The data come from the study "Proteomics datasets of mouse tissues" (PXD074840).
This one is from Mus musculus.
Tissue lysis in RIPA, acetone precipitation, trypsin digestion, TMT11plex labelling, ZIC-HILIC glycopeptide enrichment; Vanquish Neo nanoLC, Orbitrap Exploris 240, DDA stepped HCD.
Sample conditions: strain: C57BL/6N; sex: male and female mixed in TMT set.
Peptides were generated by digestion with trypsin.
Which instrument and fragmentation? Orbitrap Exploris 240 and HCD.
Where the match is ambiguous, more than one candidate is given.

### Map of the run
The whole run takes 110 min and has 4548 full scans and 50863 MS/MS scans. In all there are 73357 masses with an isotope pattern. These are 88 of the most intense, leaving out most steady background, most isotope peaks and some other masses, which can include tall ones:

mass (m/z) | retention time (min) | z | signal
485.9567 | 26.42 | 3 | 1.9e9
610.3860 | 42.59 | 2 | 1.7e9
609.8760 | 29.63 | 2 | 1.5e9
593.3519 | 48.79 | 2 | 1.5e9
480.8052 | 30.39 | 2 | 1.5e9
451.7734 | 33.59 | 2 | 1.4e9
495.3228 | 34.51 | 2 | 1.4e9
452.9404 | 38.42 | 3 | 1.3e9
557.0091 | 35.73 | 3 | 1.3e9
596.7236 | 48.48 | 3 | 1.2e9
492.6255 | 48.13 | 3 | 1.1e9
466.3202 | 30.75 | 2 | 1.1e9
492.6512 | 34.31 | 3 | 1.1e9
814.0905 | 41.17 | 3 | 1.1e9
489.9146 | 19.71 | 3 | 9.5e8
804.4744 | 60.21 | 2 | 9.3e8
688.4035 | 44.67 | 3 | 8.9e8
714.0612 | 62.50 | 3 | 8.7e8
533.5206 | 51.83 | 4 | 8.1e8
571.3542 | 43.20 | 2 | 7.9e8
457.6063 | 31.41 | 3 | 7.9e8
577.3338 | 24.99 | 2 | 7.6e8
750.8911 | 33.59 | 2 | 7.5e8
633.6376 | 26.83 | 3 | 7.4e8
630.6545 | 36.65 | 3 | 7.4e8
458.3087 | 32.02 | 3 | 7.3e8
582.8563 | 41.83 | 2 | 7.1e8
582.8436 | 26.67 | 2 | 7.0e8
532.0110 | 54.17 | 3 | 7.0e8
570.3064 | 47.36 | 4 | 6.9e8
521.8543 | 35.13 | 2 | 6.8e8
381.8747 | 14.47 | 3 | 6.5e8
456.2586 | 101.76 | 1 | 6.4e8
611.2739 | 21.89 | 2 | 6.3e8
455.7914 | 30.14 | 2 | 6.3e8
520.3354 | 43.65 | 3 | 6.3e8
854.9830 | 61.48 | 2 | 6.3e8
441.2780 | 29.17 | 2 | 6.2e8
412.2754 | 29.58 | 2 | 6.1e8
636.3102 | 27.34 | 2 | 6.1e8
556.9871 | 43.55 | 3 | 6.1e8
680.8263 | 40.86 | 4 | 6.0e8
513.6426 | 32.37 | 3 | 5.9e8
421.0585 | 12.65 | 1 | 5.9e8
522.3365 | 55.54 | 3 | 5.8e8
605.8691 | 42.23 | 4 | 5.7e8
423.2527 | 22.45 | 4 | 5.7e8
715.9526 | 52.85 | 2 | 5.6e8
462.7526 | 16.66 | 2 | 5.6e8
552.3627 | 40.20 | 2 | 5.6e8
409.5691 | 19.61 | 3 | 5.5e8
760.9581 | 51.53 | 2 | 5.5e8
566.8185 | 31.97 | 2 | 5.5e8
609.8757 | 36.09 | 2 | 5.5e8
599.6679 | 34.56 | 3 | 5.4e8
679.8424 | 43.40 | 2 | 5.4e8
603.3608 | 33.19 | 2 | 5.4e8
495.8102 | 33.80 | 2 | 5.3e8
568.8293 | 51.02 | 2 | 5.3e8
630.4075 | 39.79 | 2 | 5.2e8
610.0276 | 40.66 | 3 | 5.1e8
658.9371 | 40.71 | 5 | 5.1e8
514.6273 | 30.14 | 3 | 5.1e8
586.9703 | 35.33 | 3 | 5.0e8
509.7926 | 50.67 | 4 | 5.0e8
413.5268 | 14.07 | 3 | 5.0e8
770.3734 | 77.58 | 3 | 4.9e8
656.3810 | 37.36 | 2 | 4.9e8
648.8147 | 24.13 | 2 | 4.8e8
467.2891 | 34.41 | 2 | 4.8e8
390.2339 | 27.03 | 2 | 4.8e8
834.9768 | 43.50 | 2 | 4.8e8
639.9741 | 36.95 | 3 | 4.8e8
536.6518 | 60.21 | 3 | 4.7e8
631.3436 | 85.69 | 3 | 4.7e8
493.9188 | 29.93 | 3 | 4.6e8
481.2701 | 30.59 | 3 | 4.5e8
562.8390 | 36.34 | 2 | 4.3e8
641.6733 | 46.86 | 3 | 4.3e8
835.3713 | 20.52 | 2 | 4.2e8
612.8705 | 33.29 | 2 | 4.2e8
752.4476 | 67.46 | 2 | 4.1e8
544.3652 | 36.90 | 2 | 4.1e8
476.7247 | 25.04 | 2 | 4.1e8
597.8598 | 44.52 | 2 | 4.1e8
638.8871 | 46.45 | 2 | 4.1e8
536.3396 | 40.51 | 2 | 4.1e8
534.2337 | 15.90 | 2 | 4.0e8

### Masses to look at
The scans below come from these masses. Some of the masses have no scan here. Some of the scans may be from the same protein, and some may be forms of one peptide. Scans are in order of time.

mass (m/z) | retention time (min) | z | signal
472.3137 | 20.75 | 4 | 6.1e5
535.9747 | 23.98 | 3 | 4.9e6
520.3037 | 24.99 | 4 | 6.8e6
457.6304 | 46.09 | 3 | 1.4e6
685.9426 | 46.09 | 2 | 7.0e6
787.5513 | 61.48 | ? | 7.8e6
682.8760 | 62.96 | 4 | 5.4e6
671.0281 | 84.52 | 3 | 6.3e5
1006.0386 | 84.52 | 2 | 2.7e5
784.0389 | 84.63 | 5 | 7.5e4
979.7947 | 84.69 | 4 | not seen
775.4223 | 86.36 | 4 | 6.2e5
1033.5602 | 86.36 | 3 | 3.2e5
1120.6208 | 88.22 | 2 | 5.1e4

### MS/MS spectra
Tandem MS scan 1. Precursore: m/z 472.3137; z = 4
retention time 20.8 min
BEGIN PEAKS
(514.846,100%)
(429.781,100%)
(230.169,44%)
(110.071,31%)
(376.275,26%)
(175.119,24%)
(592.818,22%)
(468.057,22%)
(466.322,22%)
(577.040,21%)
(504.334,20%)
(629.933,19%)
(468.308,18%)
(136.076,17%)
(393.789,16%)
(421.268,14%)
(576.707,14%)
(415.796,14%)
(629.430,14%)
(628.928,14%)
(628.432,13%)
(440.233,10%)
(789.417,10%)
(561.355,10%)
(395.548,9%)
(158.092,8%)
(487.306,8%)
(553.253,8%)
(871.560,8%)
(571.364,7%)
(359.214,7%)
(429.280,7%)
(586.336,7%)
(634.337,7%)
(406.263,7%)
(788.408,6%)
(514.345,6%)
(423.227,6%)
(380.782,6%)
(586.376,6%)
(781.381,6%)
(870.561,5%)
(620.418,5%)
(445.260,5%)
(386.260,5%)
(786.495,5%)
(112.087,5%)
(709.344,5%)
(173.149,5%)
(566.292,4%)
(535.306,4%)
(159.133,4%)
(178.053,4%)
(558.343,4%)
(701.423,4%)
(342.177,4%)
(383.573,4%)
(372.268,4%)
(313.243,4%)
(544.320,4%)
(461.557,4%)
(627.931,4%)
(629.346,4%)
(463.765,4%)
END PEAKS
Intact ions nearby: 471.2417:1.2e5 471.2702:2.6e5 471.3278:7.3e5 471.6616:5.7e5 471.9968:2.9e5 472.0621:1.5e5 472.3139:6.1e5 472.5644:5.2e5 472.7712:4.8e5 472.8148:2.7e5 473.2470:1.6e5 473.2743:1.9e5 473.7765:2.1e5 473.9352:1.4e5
ID: [TMT6plex]-RK[TMT6plex]DPTK[TMT6plex]PK[TMT6plex], probability 95%
Source protein: Collagen alpha-1(XIV) chain (Col14a1, Q80X19)
Peak annotations:
BEGIN PEAKS
(514.846,100%) y5(2+)
(429.781,100%) b3(2+)
(230.169,44%) cleaved tag
(110.071,31%) none
(376.275,26%) y1
(175.119,24%) none
(592.818,22%) none
(468.057,22%) p-NH3(4+)
(466.322,22%) y4(2+)
(577.040,21%) none
(504.334,20%) none
(629.933,19%) none
(468.308,18%) p-NH3(4+)+i
(136.076,17%) none
(393.789,16%) none
(421.268,14%) b3-NH3(2+)
(576.707,14%) none
(415.796,14%) y3(2+)
(629.430,14%) none
(628.928,14%) none
(628.432,13%) none
(440.233,10%) none
(789.417,10%) none
(561.355,10%) none
(395.548,9%) none
(158.092,8%) none
(487.306,8%) none
(553.253,8%) none
(871.560,8%) none
(571.364,7%) none
(359.214,7%) none
(429.280,7%) none
(586.336,7%) none
(634.337,7%) none
(406.263,7%) none
(788.408,6%) none
(514.345,6%) none
(423.227,6%) none
(380.782,6%) none
(586.376,6%) none
(781.381,6%) none
(870.561,5%) none
(620.418,5%) none
(445.260,5%) none
(386.260,5%) none
(786.495,5%) none
(112.087,5%) imm. R-NH3
(709.344,5%) none
(173.149,5%) none
(566.292,4%) none
(535.306,4%) none
(159.133,4%) none
(178.053,4%) none
(558.343,4%) none
(701.423,4%) none
(342.177,4%) none
(383.573,4%) none
(372.268,4%) b2(2+)
(313.243,4%) none
(544.320,4%) none
(461.557,4%) none
(627.931,4%) none
(629.346,4%) none
(463.765,4%) none
END PEAKS

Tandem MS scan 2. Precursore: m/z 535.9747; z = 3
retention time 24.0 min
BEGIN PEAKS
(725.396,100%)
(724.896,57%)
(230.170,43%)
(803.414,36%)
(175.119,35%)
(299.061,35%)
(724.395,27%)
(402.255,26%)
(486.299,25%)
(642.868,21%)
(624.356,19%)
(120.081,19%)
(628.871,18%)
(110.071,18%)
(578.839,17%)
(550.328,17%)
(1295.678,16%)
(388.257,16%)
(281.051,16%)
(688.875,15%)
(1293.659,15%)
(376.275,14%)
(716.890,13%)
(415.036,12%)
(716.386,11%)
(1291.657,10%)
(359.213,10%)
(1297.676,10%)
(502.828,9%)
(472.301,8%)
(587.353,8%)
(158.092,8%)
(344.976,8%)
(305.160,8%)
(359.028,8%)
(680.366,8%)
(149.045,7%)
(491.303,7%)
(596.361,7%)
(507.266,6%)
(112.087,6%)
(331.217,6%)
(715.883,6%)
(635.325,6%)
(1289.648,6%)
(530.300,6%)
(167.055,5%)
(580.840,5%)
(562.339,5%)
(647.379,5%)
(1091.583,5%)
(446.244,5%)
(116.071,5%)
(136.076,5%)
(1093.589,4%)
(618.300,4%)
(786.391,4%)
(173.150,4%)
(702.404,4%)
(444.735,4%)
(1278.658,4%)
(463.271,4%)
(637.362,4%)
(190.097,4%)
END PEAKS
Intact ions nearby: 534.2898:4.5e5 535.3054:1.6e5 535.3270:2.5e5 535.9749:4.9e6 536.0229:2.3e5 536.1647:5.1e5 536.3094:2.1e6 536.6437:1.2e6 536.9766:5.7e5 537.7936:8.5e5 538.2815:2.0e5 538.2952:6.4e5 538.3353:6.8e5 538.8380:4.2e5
ID: [TMT6plex]-ESK[TMT6plex]PAQGQFR, probability 99%
Source protein: Collagen alpha-1(XIV) chain (Col14a1, Q80X19)
Peak annotations:
BEGIN PEAKS
(725.396,100%) none
(724.896,57%) none
(230.170,43%) cleaved tag
(803.414,36%) y7
(175.119,35%) y1
(299.061,35%) none
(724.395,27%) none
(402.255,26%) b3(2+)
(486.299,25%) b5(2+)
(642.868,21%) b8(2+)
(624.356,19%) y9(2+)
(120.081,19%) imm. F
(628.871,18%) none
(110.071,18%) none
(578.839,17%) b7(2+)
(550.328,17%) b6(2+)
(1295.678,16%) none
(388.257,16%) none
(281.051,16%) none
(688.875,15%) none
(1293.659,15%) none
(376.275,14%) none
(716.890,13%) none
(415.036,12%) none
(716.386,11%) none
(1291.657,10%) none
(359.213,10%) b1
(1297.676,10%) none
(502.828,9%) none
(472.301,8%) none
(587.353,8%) none
(158.092,8%) y1-NH3
(344.976,8%) none
(305.160,8%) y2-NH3
(359.028,8%) none
(680.366,8%) none
(149.045,7%) none
(491.303,7%) none
(596.361,7%) none
(507.266,6%) y4
(112.087,6%) imm. R-NH3
(331.217,6%) a1
(715.883,6%) none
(635.325,6%) y5
(1289.648,6%) none
(530.300,6%) p-NH3(3+)
(167.055,5%) none
(580.840,5%) y8(2+)
(562.339,5%) none
(647.379,5%) none
(1091.583,5%) none
(446.244,5%) b2
(116.071,5%) none
(136.076,5%) none
(1093.589,4%) none
(618.300,4%) y5-NH3
(786.391,4%) y7-NH3
(173.150,4%) none
(702.404,4%) none
(444.735,4%) none
(1278.658,4%) none
(463.271,4%) none
(637.362,4%) none
(190.097,4%) none
END PEAKS

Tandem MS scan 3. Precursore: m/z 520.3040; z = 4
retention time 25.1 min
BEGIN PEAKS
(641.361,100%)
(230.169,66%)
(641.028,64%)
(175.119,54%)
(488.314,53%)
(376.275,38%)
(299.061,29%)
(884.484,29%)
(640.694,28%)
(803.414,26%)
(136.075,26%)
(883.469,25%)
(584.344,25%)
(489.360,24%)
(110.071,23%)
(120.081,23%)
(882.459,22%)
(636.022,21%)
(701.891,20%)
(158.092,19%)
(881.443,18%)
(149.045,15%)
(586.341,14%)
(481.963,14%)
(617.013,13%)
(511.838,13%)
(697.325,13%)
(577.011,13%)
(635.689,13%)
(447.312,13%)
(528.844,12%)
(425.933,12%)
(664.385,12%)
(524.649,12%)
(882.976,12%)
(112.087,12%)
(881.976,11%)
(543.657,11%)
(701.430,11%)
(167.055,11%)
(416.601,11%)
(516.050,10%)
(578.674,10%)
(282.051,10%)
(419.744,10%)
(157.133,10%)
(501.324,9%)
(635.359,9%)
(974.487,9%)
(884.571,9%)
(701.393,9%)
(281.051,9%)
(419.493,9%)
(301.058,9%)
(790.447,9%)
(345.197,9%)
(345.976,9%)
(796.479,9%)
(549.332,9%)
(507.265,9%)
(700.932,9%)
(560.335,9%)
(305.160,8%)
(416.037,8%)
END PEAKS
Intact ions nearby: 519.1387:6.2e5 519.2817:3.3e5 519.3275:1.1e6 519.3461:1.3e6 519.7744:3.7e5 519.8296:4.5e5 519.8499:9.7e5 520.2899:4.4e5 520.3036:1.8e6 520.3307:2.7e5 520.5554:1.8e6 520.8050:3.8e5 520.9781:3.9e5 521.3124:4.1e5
Against scan 2, the neutral mass is about 472.28 Da heavier. Shared peaks include that scan's y1, y4 and y7.
ID: [TMT6plex]-DK[TMT6plex]ESK[TMT6plex]PAQGQFR, probability 98%
Source protein: Collagen alpha-1(XIV) chain (Col14a1, Q80X19)
Peak annotations:
BEGIN PEAKS
(641.361,100%) none
(230.169,66%) cleaved tag
(641.028,64%) none
(175.119,54%) y1
(488.314,53%) none
(376.275,38%) none
(299.061,29%) none
(884.484,29%) none
(640.694,28%) none
(803.414,26%) y7
(136.075,26%) none
(883.469,25%) none
(584.344,25%) none
(489.360,24%) none
(110.071,23%) none
(120.081,23%) imm. F
(882.459,22%) none
(636.022,21%) b11(3+)+2i
(701.891,20%) none
(158.092,19%) y1-NH3
(881.443,18%) none
(149.045,15%) none
(586.341,14%) b10(3+)
(481.963,14%) b7(3+)
(617.013,13%) none
(511.838,13%) none
(697.325,13%) none
(577.011,13%) none
(635.689,13%) b11(3+)+i
(447.312,13%) none
(528.844,12%) none
(425.933,12%) b5(3+)
(664.385,12%) none
(524.649,12%) b8(3+)
(882.976,12%) none
(112.087,12%) imm. R-NH3
(881.976,11%) none
(543.657,11%) b9(3+)
(701.430,11%) none
(167.055,11%) none
(416.601,11%) none
(516.050,10%) p-NH3(4+)
(578.674,10%) y11(3+)
(282.051,10%) none
(419.744,10%) none
(157.133,10%) none
(501.324,9%) none
(635.359,9%) b11(3+)
(974.487,9%) none
(884.571,9%) none
(701.393,9%) none
(281.051,9%) none
(419.493,9%) none
(301.058,9%) none
(790.447,9%) none
(345.197,9%) b1
(345.976,9%) none
(796.479,9%) none
(549.332,9%) none
(507.265,9%) y4
(700.932,9%) none
(560.335,9%) none
(305.160,8%) y2-NH3
(416.037,8%) none
END PEAKS

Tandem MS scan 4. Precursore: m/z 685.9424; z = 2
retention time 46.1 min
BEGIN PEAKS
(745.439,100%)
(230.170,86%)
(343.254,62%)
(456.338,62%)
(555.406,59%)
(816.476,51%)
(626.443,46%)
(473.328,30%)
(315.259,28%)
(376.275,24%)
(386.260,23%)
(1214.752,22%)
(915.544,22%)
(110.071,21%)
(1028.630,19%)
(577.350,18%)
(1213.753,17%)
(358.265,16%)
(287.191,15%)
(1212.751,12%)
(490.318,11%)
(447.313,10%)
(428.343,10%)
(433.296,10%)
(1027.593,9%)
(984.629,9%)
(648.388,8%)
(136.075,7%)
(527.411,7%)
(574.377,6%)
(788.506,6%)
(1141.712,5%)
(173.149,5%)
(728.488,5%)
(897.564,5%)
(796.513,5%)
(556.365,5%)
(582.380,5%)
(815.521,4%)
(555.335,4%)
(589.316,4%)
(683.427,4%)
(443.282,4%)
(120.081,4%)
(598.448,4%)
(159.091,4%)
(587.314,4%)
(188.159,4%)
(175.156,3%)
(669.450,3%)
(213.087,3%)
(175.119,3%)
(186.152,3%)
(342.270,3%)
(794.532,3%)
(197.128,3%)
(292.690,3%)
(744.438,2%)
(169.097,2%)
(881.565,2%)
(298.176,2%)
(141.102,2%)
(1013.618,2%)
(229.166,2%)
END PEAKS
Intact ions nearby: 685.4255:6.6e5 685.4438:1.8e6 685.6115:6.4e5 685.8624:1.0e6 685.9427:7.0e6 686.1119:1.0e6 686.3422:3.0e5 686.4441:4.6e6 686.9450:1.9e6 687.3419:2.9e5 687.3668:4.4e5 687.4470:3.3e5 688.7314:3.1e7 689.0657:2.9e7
ID: [TMT6plex]-LLVAPASGGK[TMT6plex], probability 99%
Source protein: Collagen alpha-1(XIV) chain (Col14a1, Q80X19)
Peak annotations:
BEGIN PEAKS
(745.439,100%) y6
(230.170,86%) cleaved tag
(343.254,62%) b1
(456.338,62%) b2
(555.406,59%) b3
(816.476,51%) y7
(626.443,46%) b4
(473.328,30%) none
(315.259,28%) a1
(376.275,24%) y1
(386.260,23%) none
(1214.752,22%) none
(915.544,22%) y8
(110.071,21%) none
(1028.630,19%) y9
(577.350,18%) y4
(1213.753,17%) none
(358.265,16%) y1-H2O
(287.191,15%) none
(1212.751,12%) none
(490.318,11%) y3
(447.313,10%) none
(428.343,10%) a2
(433.296,10%) y2
(1027.593,9%) none
(984.629,9%) none
(648.388,8%) y5
(136.075,7%) none
(527.411,7%) a3
(574.377,6%) none
(788.506,6%) none
(1141.712,5%) none
(173.149,5%) none
(728.488,5%) none
(897.564,5%) none
(796.513,5%) none
(556.365,5%) none
(582.380,5%) none
(815.521,4%) none
(555.335,4%) none
(589.316,4%) none
(683.427,4%) none
(443.282,4%) none
(120.081,4%) none
(598.448,4%) a4
(159.091,4%) none
(587.314,4%) none
(188.159,4%) none
(175.156,3%) none
(669.450,3%) none
(213.087,3%) none
(175.119,3%) none
(186.152,3%) none
(342.270,3%) none
(794.532,3%) b6
(197.128,3%) none
(292.690,3%) none
(744.438,2%) none
(169.097,2%) AP internal
(881.565,2%) b7
(298.176,2%) none
(141.102,2%) AP-CO internal
(1013.618,2%) none
(229.166,2%) none
END PEAKS

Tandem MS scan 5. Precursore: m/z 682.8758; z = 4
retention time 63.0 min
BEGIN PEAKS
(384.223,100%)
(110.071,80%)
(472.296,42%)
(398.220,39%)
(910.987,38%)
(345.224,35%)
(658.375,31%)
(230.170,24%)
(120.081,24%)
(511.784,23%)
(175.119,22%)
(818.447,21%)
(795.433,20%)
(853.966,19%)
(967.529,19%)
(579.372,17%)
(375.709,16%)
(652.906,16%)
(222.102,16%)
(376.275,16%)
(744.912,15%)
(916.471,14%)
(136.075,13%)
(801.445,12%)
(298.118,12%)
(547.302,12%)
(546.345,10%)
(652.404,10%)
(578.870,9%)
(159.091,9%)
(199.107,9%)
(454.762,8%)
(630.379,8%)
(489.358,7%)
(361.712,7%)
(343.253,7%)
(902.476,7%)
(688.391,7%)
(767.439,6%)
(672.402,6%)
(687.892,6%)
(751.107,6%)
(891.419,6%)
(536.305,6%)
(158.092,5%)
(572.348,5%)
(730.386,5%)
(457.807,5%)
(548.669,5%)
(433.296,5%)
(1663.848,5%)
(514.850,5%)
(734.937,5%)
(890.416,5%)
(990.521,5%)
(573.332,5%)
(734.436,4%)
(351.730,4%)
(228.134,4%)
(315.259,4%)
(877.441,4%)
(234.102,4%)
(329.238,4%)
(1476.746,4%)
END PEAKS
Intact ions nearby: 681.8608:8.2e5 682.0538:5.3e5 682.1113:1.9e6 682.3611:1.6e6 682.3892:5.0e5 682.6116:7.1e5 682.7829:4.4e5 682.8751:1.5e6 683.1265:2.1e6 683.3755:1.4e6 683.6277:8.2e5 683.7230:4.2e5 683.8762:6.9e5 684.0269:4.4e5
ID: [TMT6plex]-IEWHLNAFNTK[TMT6plex]DEVIDAVR, probability 99%
Source protein: Collagen alpha-1(XIV) chain (Col14a1, Q80X19)
Peak annotations:
BEGIN PEAKS
(384.223,100%) none
(110.071,80%) imm. H
(472.296,42%) b2
(398.220,39%) b4(2+)
(910.987,38%) y14(2+)
(345.224,35%) y3
(658.375,31%) b3
(230.170,24%) cleaved tag
(120.081,24%) imm. F
(511.784,23%) b6(2+)
(175.119,22%) y1
(818.447,21%) y12(2+)
(795.433,20%) b4
(853.966,19%) y13(2+)
(967.529,19%) y15(2+)
(579.372,17%) none
(375.709,16%) none
(652.906,16%) none
(222.102,16%) none
(376.275,16%) none
(744.912,15%) y11(2+)
(916.471,14%) y8
(136.075,13%) none
(801.445,12%) y7
(298.118,12%) none
(547.302,12%) b7(2+)
(546.345,10%) none
(652.404,10%) none
(578.870,9%) none
(159.091,9%) imm. W
(199.107,9%) none
(454.762,8%) b5(2+)
(630.379,8%) a3
(489.358,7%) none
(361.712,7%) none
(343.253,7%) b1
(902.476,7%) y14-NH3(2+)
(688.391,7%) y10(2+)+i
(767.439,6%) a4
(672.402,6%) y6
(687.892,6%) y10(2+)
(751.107,6%) none
(891.419,6%) none
(536.305,6%) none
(158.092,5%) y1-NH3
(572.348,5%) none
(730.386,5%) none
(457.807,5%) none
(548.669,5%) none
(433.296,5%) none
(1663.848,5%) none
(514.850,5%) none
(734.937,5%) none
(890.416,5%) none
(990.521,5%) none
(573.332,5%) y5
(734.436,4%) none
(351.730,4%) none
(228.134,4%) LN internal
(315.259,4%) a1
(877.441,4%) none
(234.102,4%) none
(329.238,4%) none
(1476.746,4%) none
END PEAKS

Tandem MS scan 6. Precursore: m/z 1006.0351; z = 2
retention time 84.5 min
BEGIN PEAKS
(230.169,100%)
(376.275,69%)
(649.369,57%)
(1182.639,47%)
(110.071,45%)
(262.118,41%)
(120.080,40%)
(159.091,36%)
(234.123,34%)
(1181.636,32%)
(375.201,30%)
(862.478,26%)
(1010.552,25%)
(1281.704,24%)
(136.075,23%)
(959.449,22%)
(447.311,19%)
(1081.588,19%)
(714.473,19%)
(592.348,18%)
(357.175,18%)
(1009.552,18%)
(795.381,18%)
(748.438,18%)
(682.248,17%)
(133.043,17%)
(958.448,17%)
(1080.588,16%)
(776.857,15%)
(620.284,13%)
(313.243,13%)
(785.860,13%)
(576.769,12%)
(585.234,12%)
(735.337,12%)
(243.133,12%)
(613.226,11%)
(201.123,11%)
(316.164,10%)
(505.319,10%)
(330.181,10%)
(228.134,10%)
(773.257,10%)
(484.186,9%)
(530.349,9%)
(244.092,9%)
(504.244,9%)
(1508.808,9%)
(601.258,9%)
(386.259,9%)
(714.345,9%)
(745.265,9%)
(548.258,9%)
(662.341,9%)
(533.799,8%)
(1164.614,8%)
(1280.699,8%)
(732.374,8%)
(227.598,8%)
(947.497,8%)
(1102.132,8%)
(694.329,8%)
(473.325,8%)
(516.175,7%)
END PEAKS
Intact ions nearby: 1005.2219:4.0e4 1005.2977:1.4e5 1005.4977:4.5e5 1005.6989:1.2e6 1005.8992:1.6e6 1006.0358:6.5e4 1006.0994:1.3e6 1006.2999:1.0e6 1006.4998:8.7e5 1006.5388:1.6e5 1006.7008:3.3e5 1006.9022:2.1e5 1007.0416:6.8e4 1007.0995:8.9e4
ID: NFLENLVTAFNVGSEK[TMT6plex], probability 99%
Source protein: Collagen alpha-1(XIV) chain (Col14a1, Q80X19)
Peak annotations:
BEGIN PEAKS
(230.169,100%) cleaved tag
(376.275,69%) y1
(649.369,57%) y4
(1182.639,47%) y9+i
(110.071,45%) none
(262.118,41%) b2
(120.080,40%) imm. F
(159.091,36%) none
(234.123,34%) a2
(1181.636,32%) y9
(375.201,30%) b3
(862.478,26%) y6
(1010.552,25%) none
(1281.704,24%) none
(136.075,23%) none
(959.449,22%) none
(447.311,19%) none
(1081.588,19%) y8+i
(714.473,19%) none
(592.348,18%) y3
(357.175,18%) LEN internal
(1009.552,18%) y7
(795.381,18%) none
(748.438,18%) y5
(682.248,17%) none
(133.043,17%) none
(958.448,17%) none
(1080.588,16%) y8
(776.857,15%) none
(620.284,13%) none
(313.243,13%) none
(785.860,13%) none
(576.769,12%) none
(585.234,12%) none
(735.337,12%) none
(243.133,12%) none
(613.226,11%) none
(201.123,11%) none
(316.164,10%) none
(505.319,10%) y2
(330.181,10%) none
(228.134,10%) none
(773.257,10%) none
(484.186,9%) none
(530.349,9%) none
(244.092,9%) none
(504.244,9%) b4
(1508.808,9%) none
(601.258,9%) b5-NH3
(386.259,9%) none
(714.345,9%) b6-NH3
(745.265,9%) none
(548.258,9%) none
(662.341,9%) none
(533.799,8%) none
(1164.614,8%) y9-NH3
(1280.699,8%) y10
(732.374,8%) none
(227.598,8%) none
(947.497,8%) none
(1102.132,8%) none
(694.329,8%) none
(473.325,8%) none
(516.175,7%) none
END PEAKS

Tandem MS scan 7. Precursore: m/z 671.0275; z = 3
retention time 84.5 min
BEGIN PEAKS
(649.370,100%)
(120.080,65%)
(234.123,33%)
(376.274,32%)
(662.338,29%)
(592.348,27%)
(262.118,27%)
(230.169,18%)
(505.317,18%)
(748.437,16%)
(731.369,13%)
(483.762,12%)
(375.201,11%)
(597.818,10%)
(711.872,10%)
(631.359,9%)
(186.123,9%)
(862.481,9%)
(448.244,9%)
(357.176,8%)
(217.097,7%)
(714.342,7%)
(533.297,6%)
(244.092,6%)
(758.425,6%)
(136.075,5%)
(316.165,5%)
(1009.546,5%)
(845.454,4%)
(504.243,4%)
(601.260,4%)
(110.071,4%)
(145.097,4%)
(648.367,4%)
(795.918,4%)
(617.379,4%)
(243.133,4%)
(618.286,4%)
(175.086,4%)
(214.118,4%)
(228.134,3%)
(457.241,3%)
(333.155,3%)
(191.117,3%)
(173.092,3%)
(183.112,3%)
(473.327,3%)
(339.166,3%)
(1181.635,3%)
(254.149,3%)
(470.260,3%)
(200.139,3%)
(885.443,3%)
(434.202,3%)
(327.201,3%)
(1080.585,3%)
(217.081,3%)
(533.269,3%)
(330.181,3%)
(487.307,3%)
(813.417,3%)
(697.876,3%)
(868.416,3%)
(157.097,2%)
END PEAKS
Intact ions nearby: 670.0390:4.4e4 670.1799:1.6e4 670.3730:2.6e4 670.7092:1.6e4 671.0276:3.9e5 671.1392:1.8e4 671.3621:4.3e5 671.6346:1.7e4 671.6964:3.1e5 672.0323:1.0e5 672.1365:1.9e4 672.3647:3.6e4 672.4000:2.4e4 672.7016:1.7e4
The same neutral mass as scan 6, at another charge and at about the same time. Recurring here: scan 6's y2, y3, y4, y5, y6, y7, y8 and y9.
ID: NFLENLVTAFNVGSEK[TMT6plex], probability 99%
Source protein: Collagen alpha-1(XIV) chain (Col14a1, Q80X19)
Peak annotations:
BEGIN PEAKS
(649.370,100%) y4
(120.080,65%) imm. F
(234.123,33%) a2
(376.274,32%) y1
(662.338,29%) none
(592.348,27%) y3
(262.118,27%) b2
(230.169,18%) cleaved tag
(505.317,18%) y2
(748.437,16%) y5
(731.369,13%) b6
(483.762,12%) none
(375.201,11%) b3
(597.818,10%) none
(711.872,10%) none
(631.359,9%) y4-H2O
(186.123,9%) NV-CO internal
(862.481,9%) y6
(448.244,9%) none
(357.176,8%) LEN internal
(217.097,7%) none
(714.342,7%) b6-NH3
(533.297,6%) none
(244.092,6%) EN internal
(758.425,6%) none
(136.075,5%) none
(316.165,5%) none
(1009.546,5%) y7
(845.454,4%) y6-NH3
(504.243,4%) b4
(601.260,4%) b5-NH3
(110.071,4%) none
(145.097,4%) TA-CO internal
(648.367,4%) none
(795.918,4%) none
(617.379,4%) none
(243.133,4%) LE internal
(618.286,4%) b5
(175.086,4%) none
(214.118,4%) NV internal
(228.134,3%) NL internal
(457.241,3%) none
(333.155,3%) AFN internal
(191.117,3%) none
(173.092,3%) TA internal
(183.112,3%) none
(473.327,3%) none
(339.166,3%) LEN-H2O internal
(1181.635,3%) y9
(254.149,3%) none
(470.260,3%) LENL internal
(200.139,3%) NL-CO internal
(885.443,3%) none
(434.202,3%) TAFN internal
(327.201,3%) NLV internal
(1080.585,3%) y8
(217.081,3%) SE internal
(533.269,3%) none
(330.181,3%) none
(487.307,3%) y2-H2O
(813.417,3%) b7-NH3
(697.876,3%) none
(868.416,3%) none
(157.097,2%) VG internal
END PEAKS

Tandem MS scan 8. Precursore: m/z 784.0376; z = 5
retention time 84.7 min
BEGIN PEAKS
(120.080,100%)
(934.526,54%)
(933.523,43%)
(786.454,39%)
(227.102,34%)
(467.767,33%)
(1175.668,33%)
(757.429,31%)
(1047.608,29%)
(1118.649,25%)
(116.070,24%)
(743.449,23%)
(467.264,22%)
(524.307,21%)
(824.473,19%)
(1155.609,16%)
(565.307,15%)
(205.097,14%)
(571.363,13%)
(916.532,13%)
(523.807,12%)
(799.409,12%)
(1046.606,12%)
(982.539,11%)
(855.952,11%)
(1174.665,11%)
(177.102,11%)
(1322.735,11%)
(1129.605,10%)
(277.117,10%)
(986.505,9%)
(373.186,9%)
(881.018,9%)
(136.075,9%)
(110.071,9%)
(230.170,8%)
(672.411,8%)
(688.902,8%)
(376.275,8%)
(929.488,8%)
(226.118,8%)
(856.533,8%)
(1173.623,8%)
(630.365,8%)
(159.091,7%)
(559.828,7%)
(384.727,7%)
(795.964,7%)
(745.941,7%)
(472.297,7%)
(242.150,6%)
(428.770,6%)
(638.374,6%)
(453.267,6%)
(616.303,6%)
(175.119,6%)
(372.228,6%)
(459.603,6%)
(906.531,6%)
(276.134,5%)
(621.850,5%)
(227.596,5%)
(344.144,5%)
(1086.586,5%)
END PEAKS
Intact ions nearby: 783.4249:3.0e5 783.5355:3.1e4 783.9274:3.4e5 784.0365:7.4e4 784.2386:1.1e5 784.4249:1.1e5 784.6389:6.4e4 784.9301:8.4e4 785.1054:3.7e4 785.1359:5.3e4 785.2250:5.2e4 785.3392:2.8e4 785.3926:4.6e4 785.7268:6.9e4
ID: [TMT6plex]-SLPYK[TMT6plex]GGNTLTGLALNFIFENSFK[TMT6plex]PEAGSR, probability 90%
Source protein: Collagen alpha-1(XIV) chain (Col14a1, Q80X19)
Peak annotations:
BEGIN PEAKS
(120.080,100%) imm. F
(934.526,54%) none
(933.523,43%) none
(786.454,39%) none
(227.102,34%) none
(467.767,33%) none
(1175.668,33%) none
(757.429,31%) none
(1047.608,29%) none
(1118.649,25%) none
(116.070,24%) none
(743.449,23%) none
(467.264,22%) none
(524.307,21%) none
(824.473,19%) b12(2+)
(1155.609,16%) none
(565.307,15%) none
(205.097,14%) none
(571.363,13%) none
(916.532,13%) b14(2+)
(523.807,12%) none
(799.409,12%) y12(2+)
(1046.606,12%) none
(982.539,11%) none
(855.952,11%) y13(2+)
(1174.665,11%) none
(177.102,11%) none
(1322.735,11%) none
(1129.605,10%) none
(277.117,10%) none
(986.505,9%) y15(2+)
(373.186,9%) y4-NH3
(881.018,9%) b13(2+)
(136.075,9%) imm. Y
(110.071,9%) none
(230.170,8%) cleaved tag
(672.411,8%) none
(688.902,8%) b9(2+)
(376.275,8%) none
(929.488,8%) y14(2+)
(226.118,8%) none
(856.533,8%) none
(1173.623,8%) none
(630.365,8%) none
(159.091,7%) none
(559.828,7%) none
(384.727,7%) none
(795.964,7%) b11(2+)
(745.941,7%) none
(472.297,7%) none
(242.150,6%) GLA internal
(428.770,6%) none
(638.374,6%) b8(2+)
(453.267,6%) none
(616.303,6%) y6
(175.119,6%) y1
(372.228,6%) none
(459.603,6%) none
(906.531,6%) none
(276.134,5%) none
(621.850,5%) none
(227.596,5%) none
(344.144,5%) none
(1086.586,5%) none
END PEAKS
Probable second peptide in the scan: [TMT6plex]-EIVTNFLAGFEP/2 at m/z 783.42, with 116.070: y1, 472.297: b2, 571.363: b3, 672.411: b4, 786.454: b5, 933.523: b6, 1046.606: b7, 1174.665: b9

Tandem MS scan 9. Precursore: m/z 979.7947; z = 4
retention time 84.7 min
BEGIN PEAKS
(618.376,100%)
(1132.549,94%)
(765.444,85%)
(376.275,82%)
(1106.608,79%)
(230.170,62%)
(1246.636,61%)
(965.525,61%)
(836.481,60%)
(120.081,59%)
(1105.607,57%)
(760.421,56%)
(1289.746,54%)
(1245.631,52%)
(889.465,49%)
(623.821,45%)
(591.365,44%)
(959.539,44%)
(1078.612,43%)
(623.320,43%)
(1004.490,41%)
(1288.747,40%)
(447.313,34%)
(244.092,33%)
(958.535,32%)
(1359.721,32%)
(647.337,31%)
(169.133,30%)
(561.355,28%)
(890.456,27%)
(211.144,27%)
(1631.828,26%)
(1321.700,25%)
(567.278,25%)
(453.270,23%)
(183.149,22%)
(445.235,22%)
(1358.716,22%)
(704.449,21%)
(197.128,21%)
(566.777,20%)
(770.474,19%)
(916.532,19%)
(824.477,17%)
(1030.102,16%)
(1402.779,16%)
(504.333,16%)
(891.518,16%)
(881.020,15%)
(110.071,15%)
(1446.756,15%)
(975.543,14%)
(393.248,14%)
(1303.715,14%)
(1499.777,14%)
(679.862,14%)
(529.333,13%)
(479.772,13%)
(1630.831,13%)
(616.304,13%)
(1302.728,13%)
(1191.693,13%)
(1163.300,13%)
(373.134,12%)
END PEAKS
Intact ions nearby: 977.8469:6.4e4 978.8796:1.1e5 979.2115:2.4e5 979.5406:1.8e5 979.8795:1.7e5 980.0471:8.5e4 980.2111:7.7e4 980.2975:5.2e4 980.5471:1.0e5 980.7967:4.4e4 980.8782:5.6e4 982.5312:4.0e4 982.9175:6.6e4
Same neutral mass as scan 8, at another charge and at about the same time. Shared peaks include that scan's b12(2+), b13(2+), b14(2+) and y6.
ID: [TMT6plex]-SLPYK[TMT6plex]GGNTLTGLALNFIFENSFK[TMT6plex]PEAGSR, probability 60%; else other, probability 40%
Source protein: Collagen alpha-1(XIV) chain (Col14a1, Q80X19), if the peptide is right
Peak annotations:
BEGIN PEAKS
(618.376,100%) none
(1132.549,94%) none
(765.444,85%) none
(376.275,82%) none
(1106.608,79%) none
(230.170,62%) cleaved tag
(1246.636,61%) none
(965.525,61%) none
(836.481,60%) none
(120.081,59%) imm. F
(1105.607,57%) none
(760.421,56%) none
(1289.746,54%) none
(1245.631,52%) none
(889.465,49%) none
(623.821,45%) none
(591.365,44%) none
(959.539,44%) none
(1078.612,43%) none
(623.320,43%) none
(1004.490,41%) none
(1288.747,40%) none
(447.313,34%) none
(244.092,33%) none
(958.535,32%) none
(1359.721,32%) none
(647.337,31%) none
(169.133,30%) none
(561.355,28%) none
(890.456,27%) none
(211.144,27%) none
(1631.828,26%) none
(1321.700,25%) y10
(567.278,25%) none
(453.270,23%) none
(183.149,22%) none
(445.235,22%) none
(1358.716,22%) none
(704.449,21%) none
(197.128,21%) none
(566.777,20%) none
(770.474,19%) none
(916.532,19%) b14(2+)
(824.477,17%) b12(2+)
(1030.102,16%) b16(2+)
(1402.779,16%) none
(504.333,16%) none
(891.518,16%) none
(881.020,15%) b13(2+)
(110.071,15%) none
(1446.756,15%) none
(975.543,14%) p-NH3(4+)
(393.248,14%) none
(1303.715,14%) none
(1499.777,14%) none
(679.862,14%) none
(529.333,13%) none
(479.772,13%) none
(1630.831,13%) none
(616.304,13%) y6
(1302.728,13%) none
(1191.693,13%) none
(1163.300,13%) none
(373.134,12%) none
END PEAKS
Probable second peptide in the scan: [TMT6plex]-WILQMGFPVITVNTNTGEISQK[TMT6plex]/3 at m/z 978.88, with 376.275: y1, 504.333: y2, 529.333: b2, 591.365: y3, 704.449: y4, 770.474: b4, 958.535: b6, 1105.607: b7

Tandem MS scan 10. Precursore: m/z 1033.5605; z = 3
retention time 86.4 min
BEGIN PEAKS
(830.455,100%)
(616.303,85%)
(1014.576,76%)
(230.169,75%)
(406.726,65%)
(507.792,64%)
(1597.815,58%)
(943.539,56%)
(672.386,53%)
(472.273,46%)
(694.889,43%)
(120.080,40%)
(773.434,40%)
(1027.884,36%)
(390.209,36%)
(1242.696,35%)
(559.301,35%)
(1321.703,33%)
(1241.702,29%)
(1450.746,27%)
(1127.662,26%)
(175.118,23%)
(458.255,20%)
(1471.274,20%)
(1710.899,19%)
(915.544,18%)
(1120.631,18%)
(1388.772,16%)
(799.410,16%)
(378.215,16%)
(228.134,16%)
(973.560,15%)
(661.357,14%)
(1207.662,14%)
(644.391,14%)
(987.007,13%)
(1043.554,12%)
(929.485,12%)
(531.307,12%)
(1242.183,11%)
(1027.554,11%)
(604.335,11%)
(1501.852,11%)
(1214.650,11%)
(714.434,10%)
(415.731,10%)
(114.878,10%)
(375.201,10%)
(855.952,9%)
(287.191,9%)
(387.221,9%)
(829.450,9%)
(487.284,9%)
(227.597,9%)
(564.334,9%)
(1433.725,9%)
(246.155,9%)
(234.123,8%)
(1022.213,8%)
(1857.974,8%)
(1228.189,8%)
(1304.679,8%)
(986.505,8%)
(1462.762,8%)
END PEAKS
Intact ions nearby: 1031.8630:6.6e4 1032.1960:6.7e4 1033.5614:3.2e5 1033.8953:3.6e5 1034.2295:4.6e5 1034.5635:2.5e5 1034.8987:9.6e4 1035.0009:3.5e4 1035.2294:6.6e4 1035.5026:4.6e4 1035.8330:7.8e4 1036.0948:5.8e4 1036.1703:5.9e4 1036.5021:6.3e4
Relative to scan 8, the neutral mass is about 817.49 Da lighter. Shared peaks include scan 8's y1, y6, y12(2+), y13(2+), y14(2+) and y15(2+).
ID: [TMT6plex]-GGNTLTGLALNFIFENSFK[TMT6plex]PEAGSR, probability 99%
Source protein: Collagen alpha-1(XIV) chain (Col14a1, Q80X19)
Peak annotations:
BEGIN PEAKS
(830.455,100%) b7
(616.303,85%) y6
(1014.576,76%) b9
(230.169,75%) cleaved tag
(406.726,65%) none
(507.792,64%) none
(1597.815,58%) y12
(943.539,56%) b8
(672.386,53%) b5
(472.273,46%) none
(694.889,43%) none
(120.080,40%) imm. F
(773.434,40%) b6
(1027.884,36%) p-NH3(3+)
(390.209,36%) y4
(1242.696,35%) b11+i
(559.301,35%) b4
(1321.703,33%) y10
(1241.702,29%) b11
(1450.746,27%) y11
(1127.662,26%) b10
(175.118,23%) y1
(458.255,20%) b3
(1471.274,20%) none
(1710.899,19%) y13
(915.544,18%) a8
(1120.631,18%) y8
(1388.772,16%) b12
(799.410,16%) y12(2+)
(378.215,16%) none
(228.134,16%) LN internal
(973.560,15%) y7
(661.357,14%) y10(2+)
(1207.662,14%) y9
(644.391,14%) a5
(987.007,13%) y15(2+)+i
(1043.554,12%) none
(929.485,12%) y14(2+)
(531.307,12%) a4
(1242.183,11%) b19(2+)
(1027.554,11%) p-H2O(3+)
(604.335,11%) y9(2+)
(1501.852,11%) b13
(1214.650,11%) none
(714.434,10%) none
(415.731,10%) none
(114.878,10%) none
(375.201,10%) LNF internal
(855.952,9%) y13(2+)
(287.191,9%) b1
(387.221,9%) none
(829.450,9%) none
(487.284,9%) y7(2+)
(227.597,9%) none
(564.334,9%) none
(1433.725,9%) y11-NH3
(246.155,9%) none
(234.123,8%) none
(1022.213,8%) none
(1857.974,8%) y14
(1228.189,8%) none
(1304.679,8%) y10-NH3
(986.505,8%) y15(2+)
(1462.762,8%) none
END PEAKS

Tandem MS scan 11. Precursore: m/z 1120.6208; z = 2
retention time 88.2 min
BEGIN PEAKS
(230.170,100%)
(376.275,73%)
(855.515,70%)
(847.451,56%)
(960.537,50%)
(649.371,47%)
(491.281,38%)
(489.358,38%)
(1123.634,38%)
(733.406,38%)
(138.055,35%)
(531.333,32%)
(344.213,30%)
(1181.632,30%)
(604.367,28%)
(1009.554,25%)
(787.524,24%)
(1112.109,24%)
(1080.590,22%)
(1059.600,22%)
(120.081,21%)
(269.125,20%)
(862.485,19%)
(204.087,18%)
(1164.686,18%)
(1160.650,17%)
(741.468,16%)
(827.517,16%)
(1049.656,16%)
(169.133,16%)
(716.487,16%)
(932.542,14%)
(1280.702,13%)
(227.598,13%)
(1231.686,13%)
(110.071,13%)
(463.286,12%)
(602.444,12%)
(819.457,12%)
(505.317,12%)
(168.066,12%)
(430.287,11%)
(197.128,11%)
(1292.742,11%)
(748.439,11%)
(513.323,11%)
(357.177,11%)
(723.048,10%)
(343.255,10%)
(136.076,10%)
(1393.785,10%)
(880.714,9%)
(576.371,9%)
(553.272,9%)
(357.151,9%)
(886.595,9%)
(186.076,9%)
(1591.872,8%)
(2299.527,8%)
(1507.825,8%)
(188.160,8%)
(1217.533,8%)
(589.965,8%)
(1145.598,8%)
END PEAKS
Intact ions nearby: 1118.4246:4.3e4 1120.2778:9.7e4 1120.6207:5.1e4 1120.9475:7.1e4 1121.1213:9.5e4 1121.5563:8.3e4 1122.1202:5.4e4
Relative to scan 7, this peptide measures about 229.17 Da heavier. Shared peaks include scan 7's y1, y2, y4, y5, y6, y7, y8 and y9. Moved by the same mass: scan 7's b2 to 491.281, b3 to 604.367, b4 to 733.406, b5 to 847.451, b6 to 960.537.
ID: [TMT6plex]-NFLENLVTAFNVGSEK[TMT6plex], probability 99%
Source protein: Collagen alpha-1(XIV) chain (Col14a1, Q80X19)
Peak annotations:
BEGIN PEAKS
(230.170,100%) cleaved tag
(376.275,73%) y1
(855.515,70%) none
(847.451,56%) b5
(960.537,50%) b6
(649.371,47%) y4
(491.281,38%) b2
(489.358,38%) none
(1123.634,38%) none
(733.406,38%) b4
(138.055,35%) none
(531.333,32%) none
(344.213,30%) b1
(1181.632,30%) y9
(604.367,28%) b3
(1009.554,25%) y7
(787.524,24%) none
(1112.109,24%) p-NH3(2+)
(1080.590,22%) y8
(1059.600,22%) b7
(120.081,21%) imm. F
(269.125,20%) none
(862.485,19%) y6
(204.087,18%) none
(1164.686,18%) none
(1160.650,17%) b8
(741.468,16%) none
(827.517,16%) none
(1049.656,16%) none
(169.133,16%) none
(716.487,16%) none
(932.542,14%) a6
(1280.702,13%) y10
(227.598,13%) none
(1231.686,13%) b9
(110.071,13%) none
(463.286,12%) a2
(602.444,12%) none
(819.457,12%) a5
(505.317,12%) y2
(168.066,12%) none
(430.287,11%) none
(197.128,11%) none
(1292.742,11%) none
(748.439,11%) y5
(513.323,11%) none
(357.177,11%) LEN internal
(723.048,10%) none
(343.255,10%) none
(136.076,10%) none
(1393.785,10%) y11
(880.714,9%) none
(576.371,9%) a3
(553.272,9%) none
(357.151,9%) none
(886.595,9%) none
(186.076,9%) none
(1591.872,8%) b12
(2299.527,8%) none
(1507.825,8%) y12
(188.160,8%) none
(1217.533,8%) none
(589.965,8%) none
(1145.598,8%) none
END PEAKS

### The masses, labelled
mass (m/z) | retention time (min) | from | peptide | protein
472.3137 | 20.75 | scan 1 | [TMT6plex]-RK[TMT6plex]DPTK[TMT6plex]PK[TMT6plex] | Col14a1
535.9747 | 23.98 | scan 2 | [TMT6plex]-ESK[TMT6plex]PAQGQFR | Col14a1
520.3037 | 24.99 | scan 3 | [TMT6plex]-DK[TMT6plex]ESK[TMT6plex]PAQGQFR | Col14a1
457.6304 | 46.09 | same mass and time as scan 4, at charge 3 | [TMT6plex]-LLVAPASGGK[TMT6plex] | Col14a1
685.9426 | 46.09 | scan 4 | [TMT6plex]-LLVAPASGGK[TMT6plex] | Col14a1
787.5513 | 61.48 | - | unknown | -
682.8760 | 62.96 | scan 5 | [TMT6plex]-IEWHLNAFNTK[TMT6plex]DEVIDAVR | Col14a1
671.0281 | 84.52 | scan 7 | NFLENLVTAFNVGSEK[TMT6plex] | Col14a1
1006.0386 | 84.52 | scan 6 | NFLENLVTAFNVGSEK[TMT6plex] | Col14a1
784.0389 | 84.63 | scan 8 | [TMT6plex]-SLPYK[TMT6plex]GGNTLTGLALNFIFENSFK[TMT6plex]PEAGSR | Col14a1
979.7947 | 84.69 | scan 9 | [TMT6plex]-SLPYK[TMT6plex]GGNTLTGLALNFIFENSFK[TMT6plex]PEAGSR (uncertain) | Col14a1, if the peptide is right
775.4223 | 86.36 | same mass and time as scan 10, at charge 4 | [TMT6plex]-GGNTLTGLALNFIFENSFK[TMT6plex]PEAGSR | Col14a1
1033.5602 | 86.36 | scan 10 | [TMT6plex]-GGNTLTGLALNFIFENSFK[TMT6plex]PEAGSR | Col14a1
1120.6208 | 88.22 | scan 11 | [TMT6plex]-NFLENLVTAFNVGSEK[TMT6plex] | Col14a1

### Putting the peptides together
- Scans 1, 2, 3, 4, 5, 6, 7, 8, 10 and 11: 8 peptides of Collagen alpha-1(XIV) chain (Col14a1, Q80X19). These scans cover residues 62-71, 105-116, 123-130, 180-195 and 209-257 of its 1797 residues. Scan 9 may belong here too.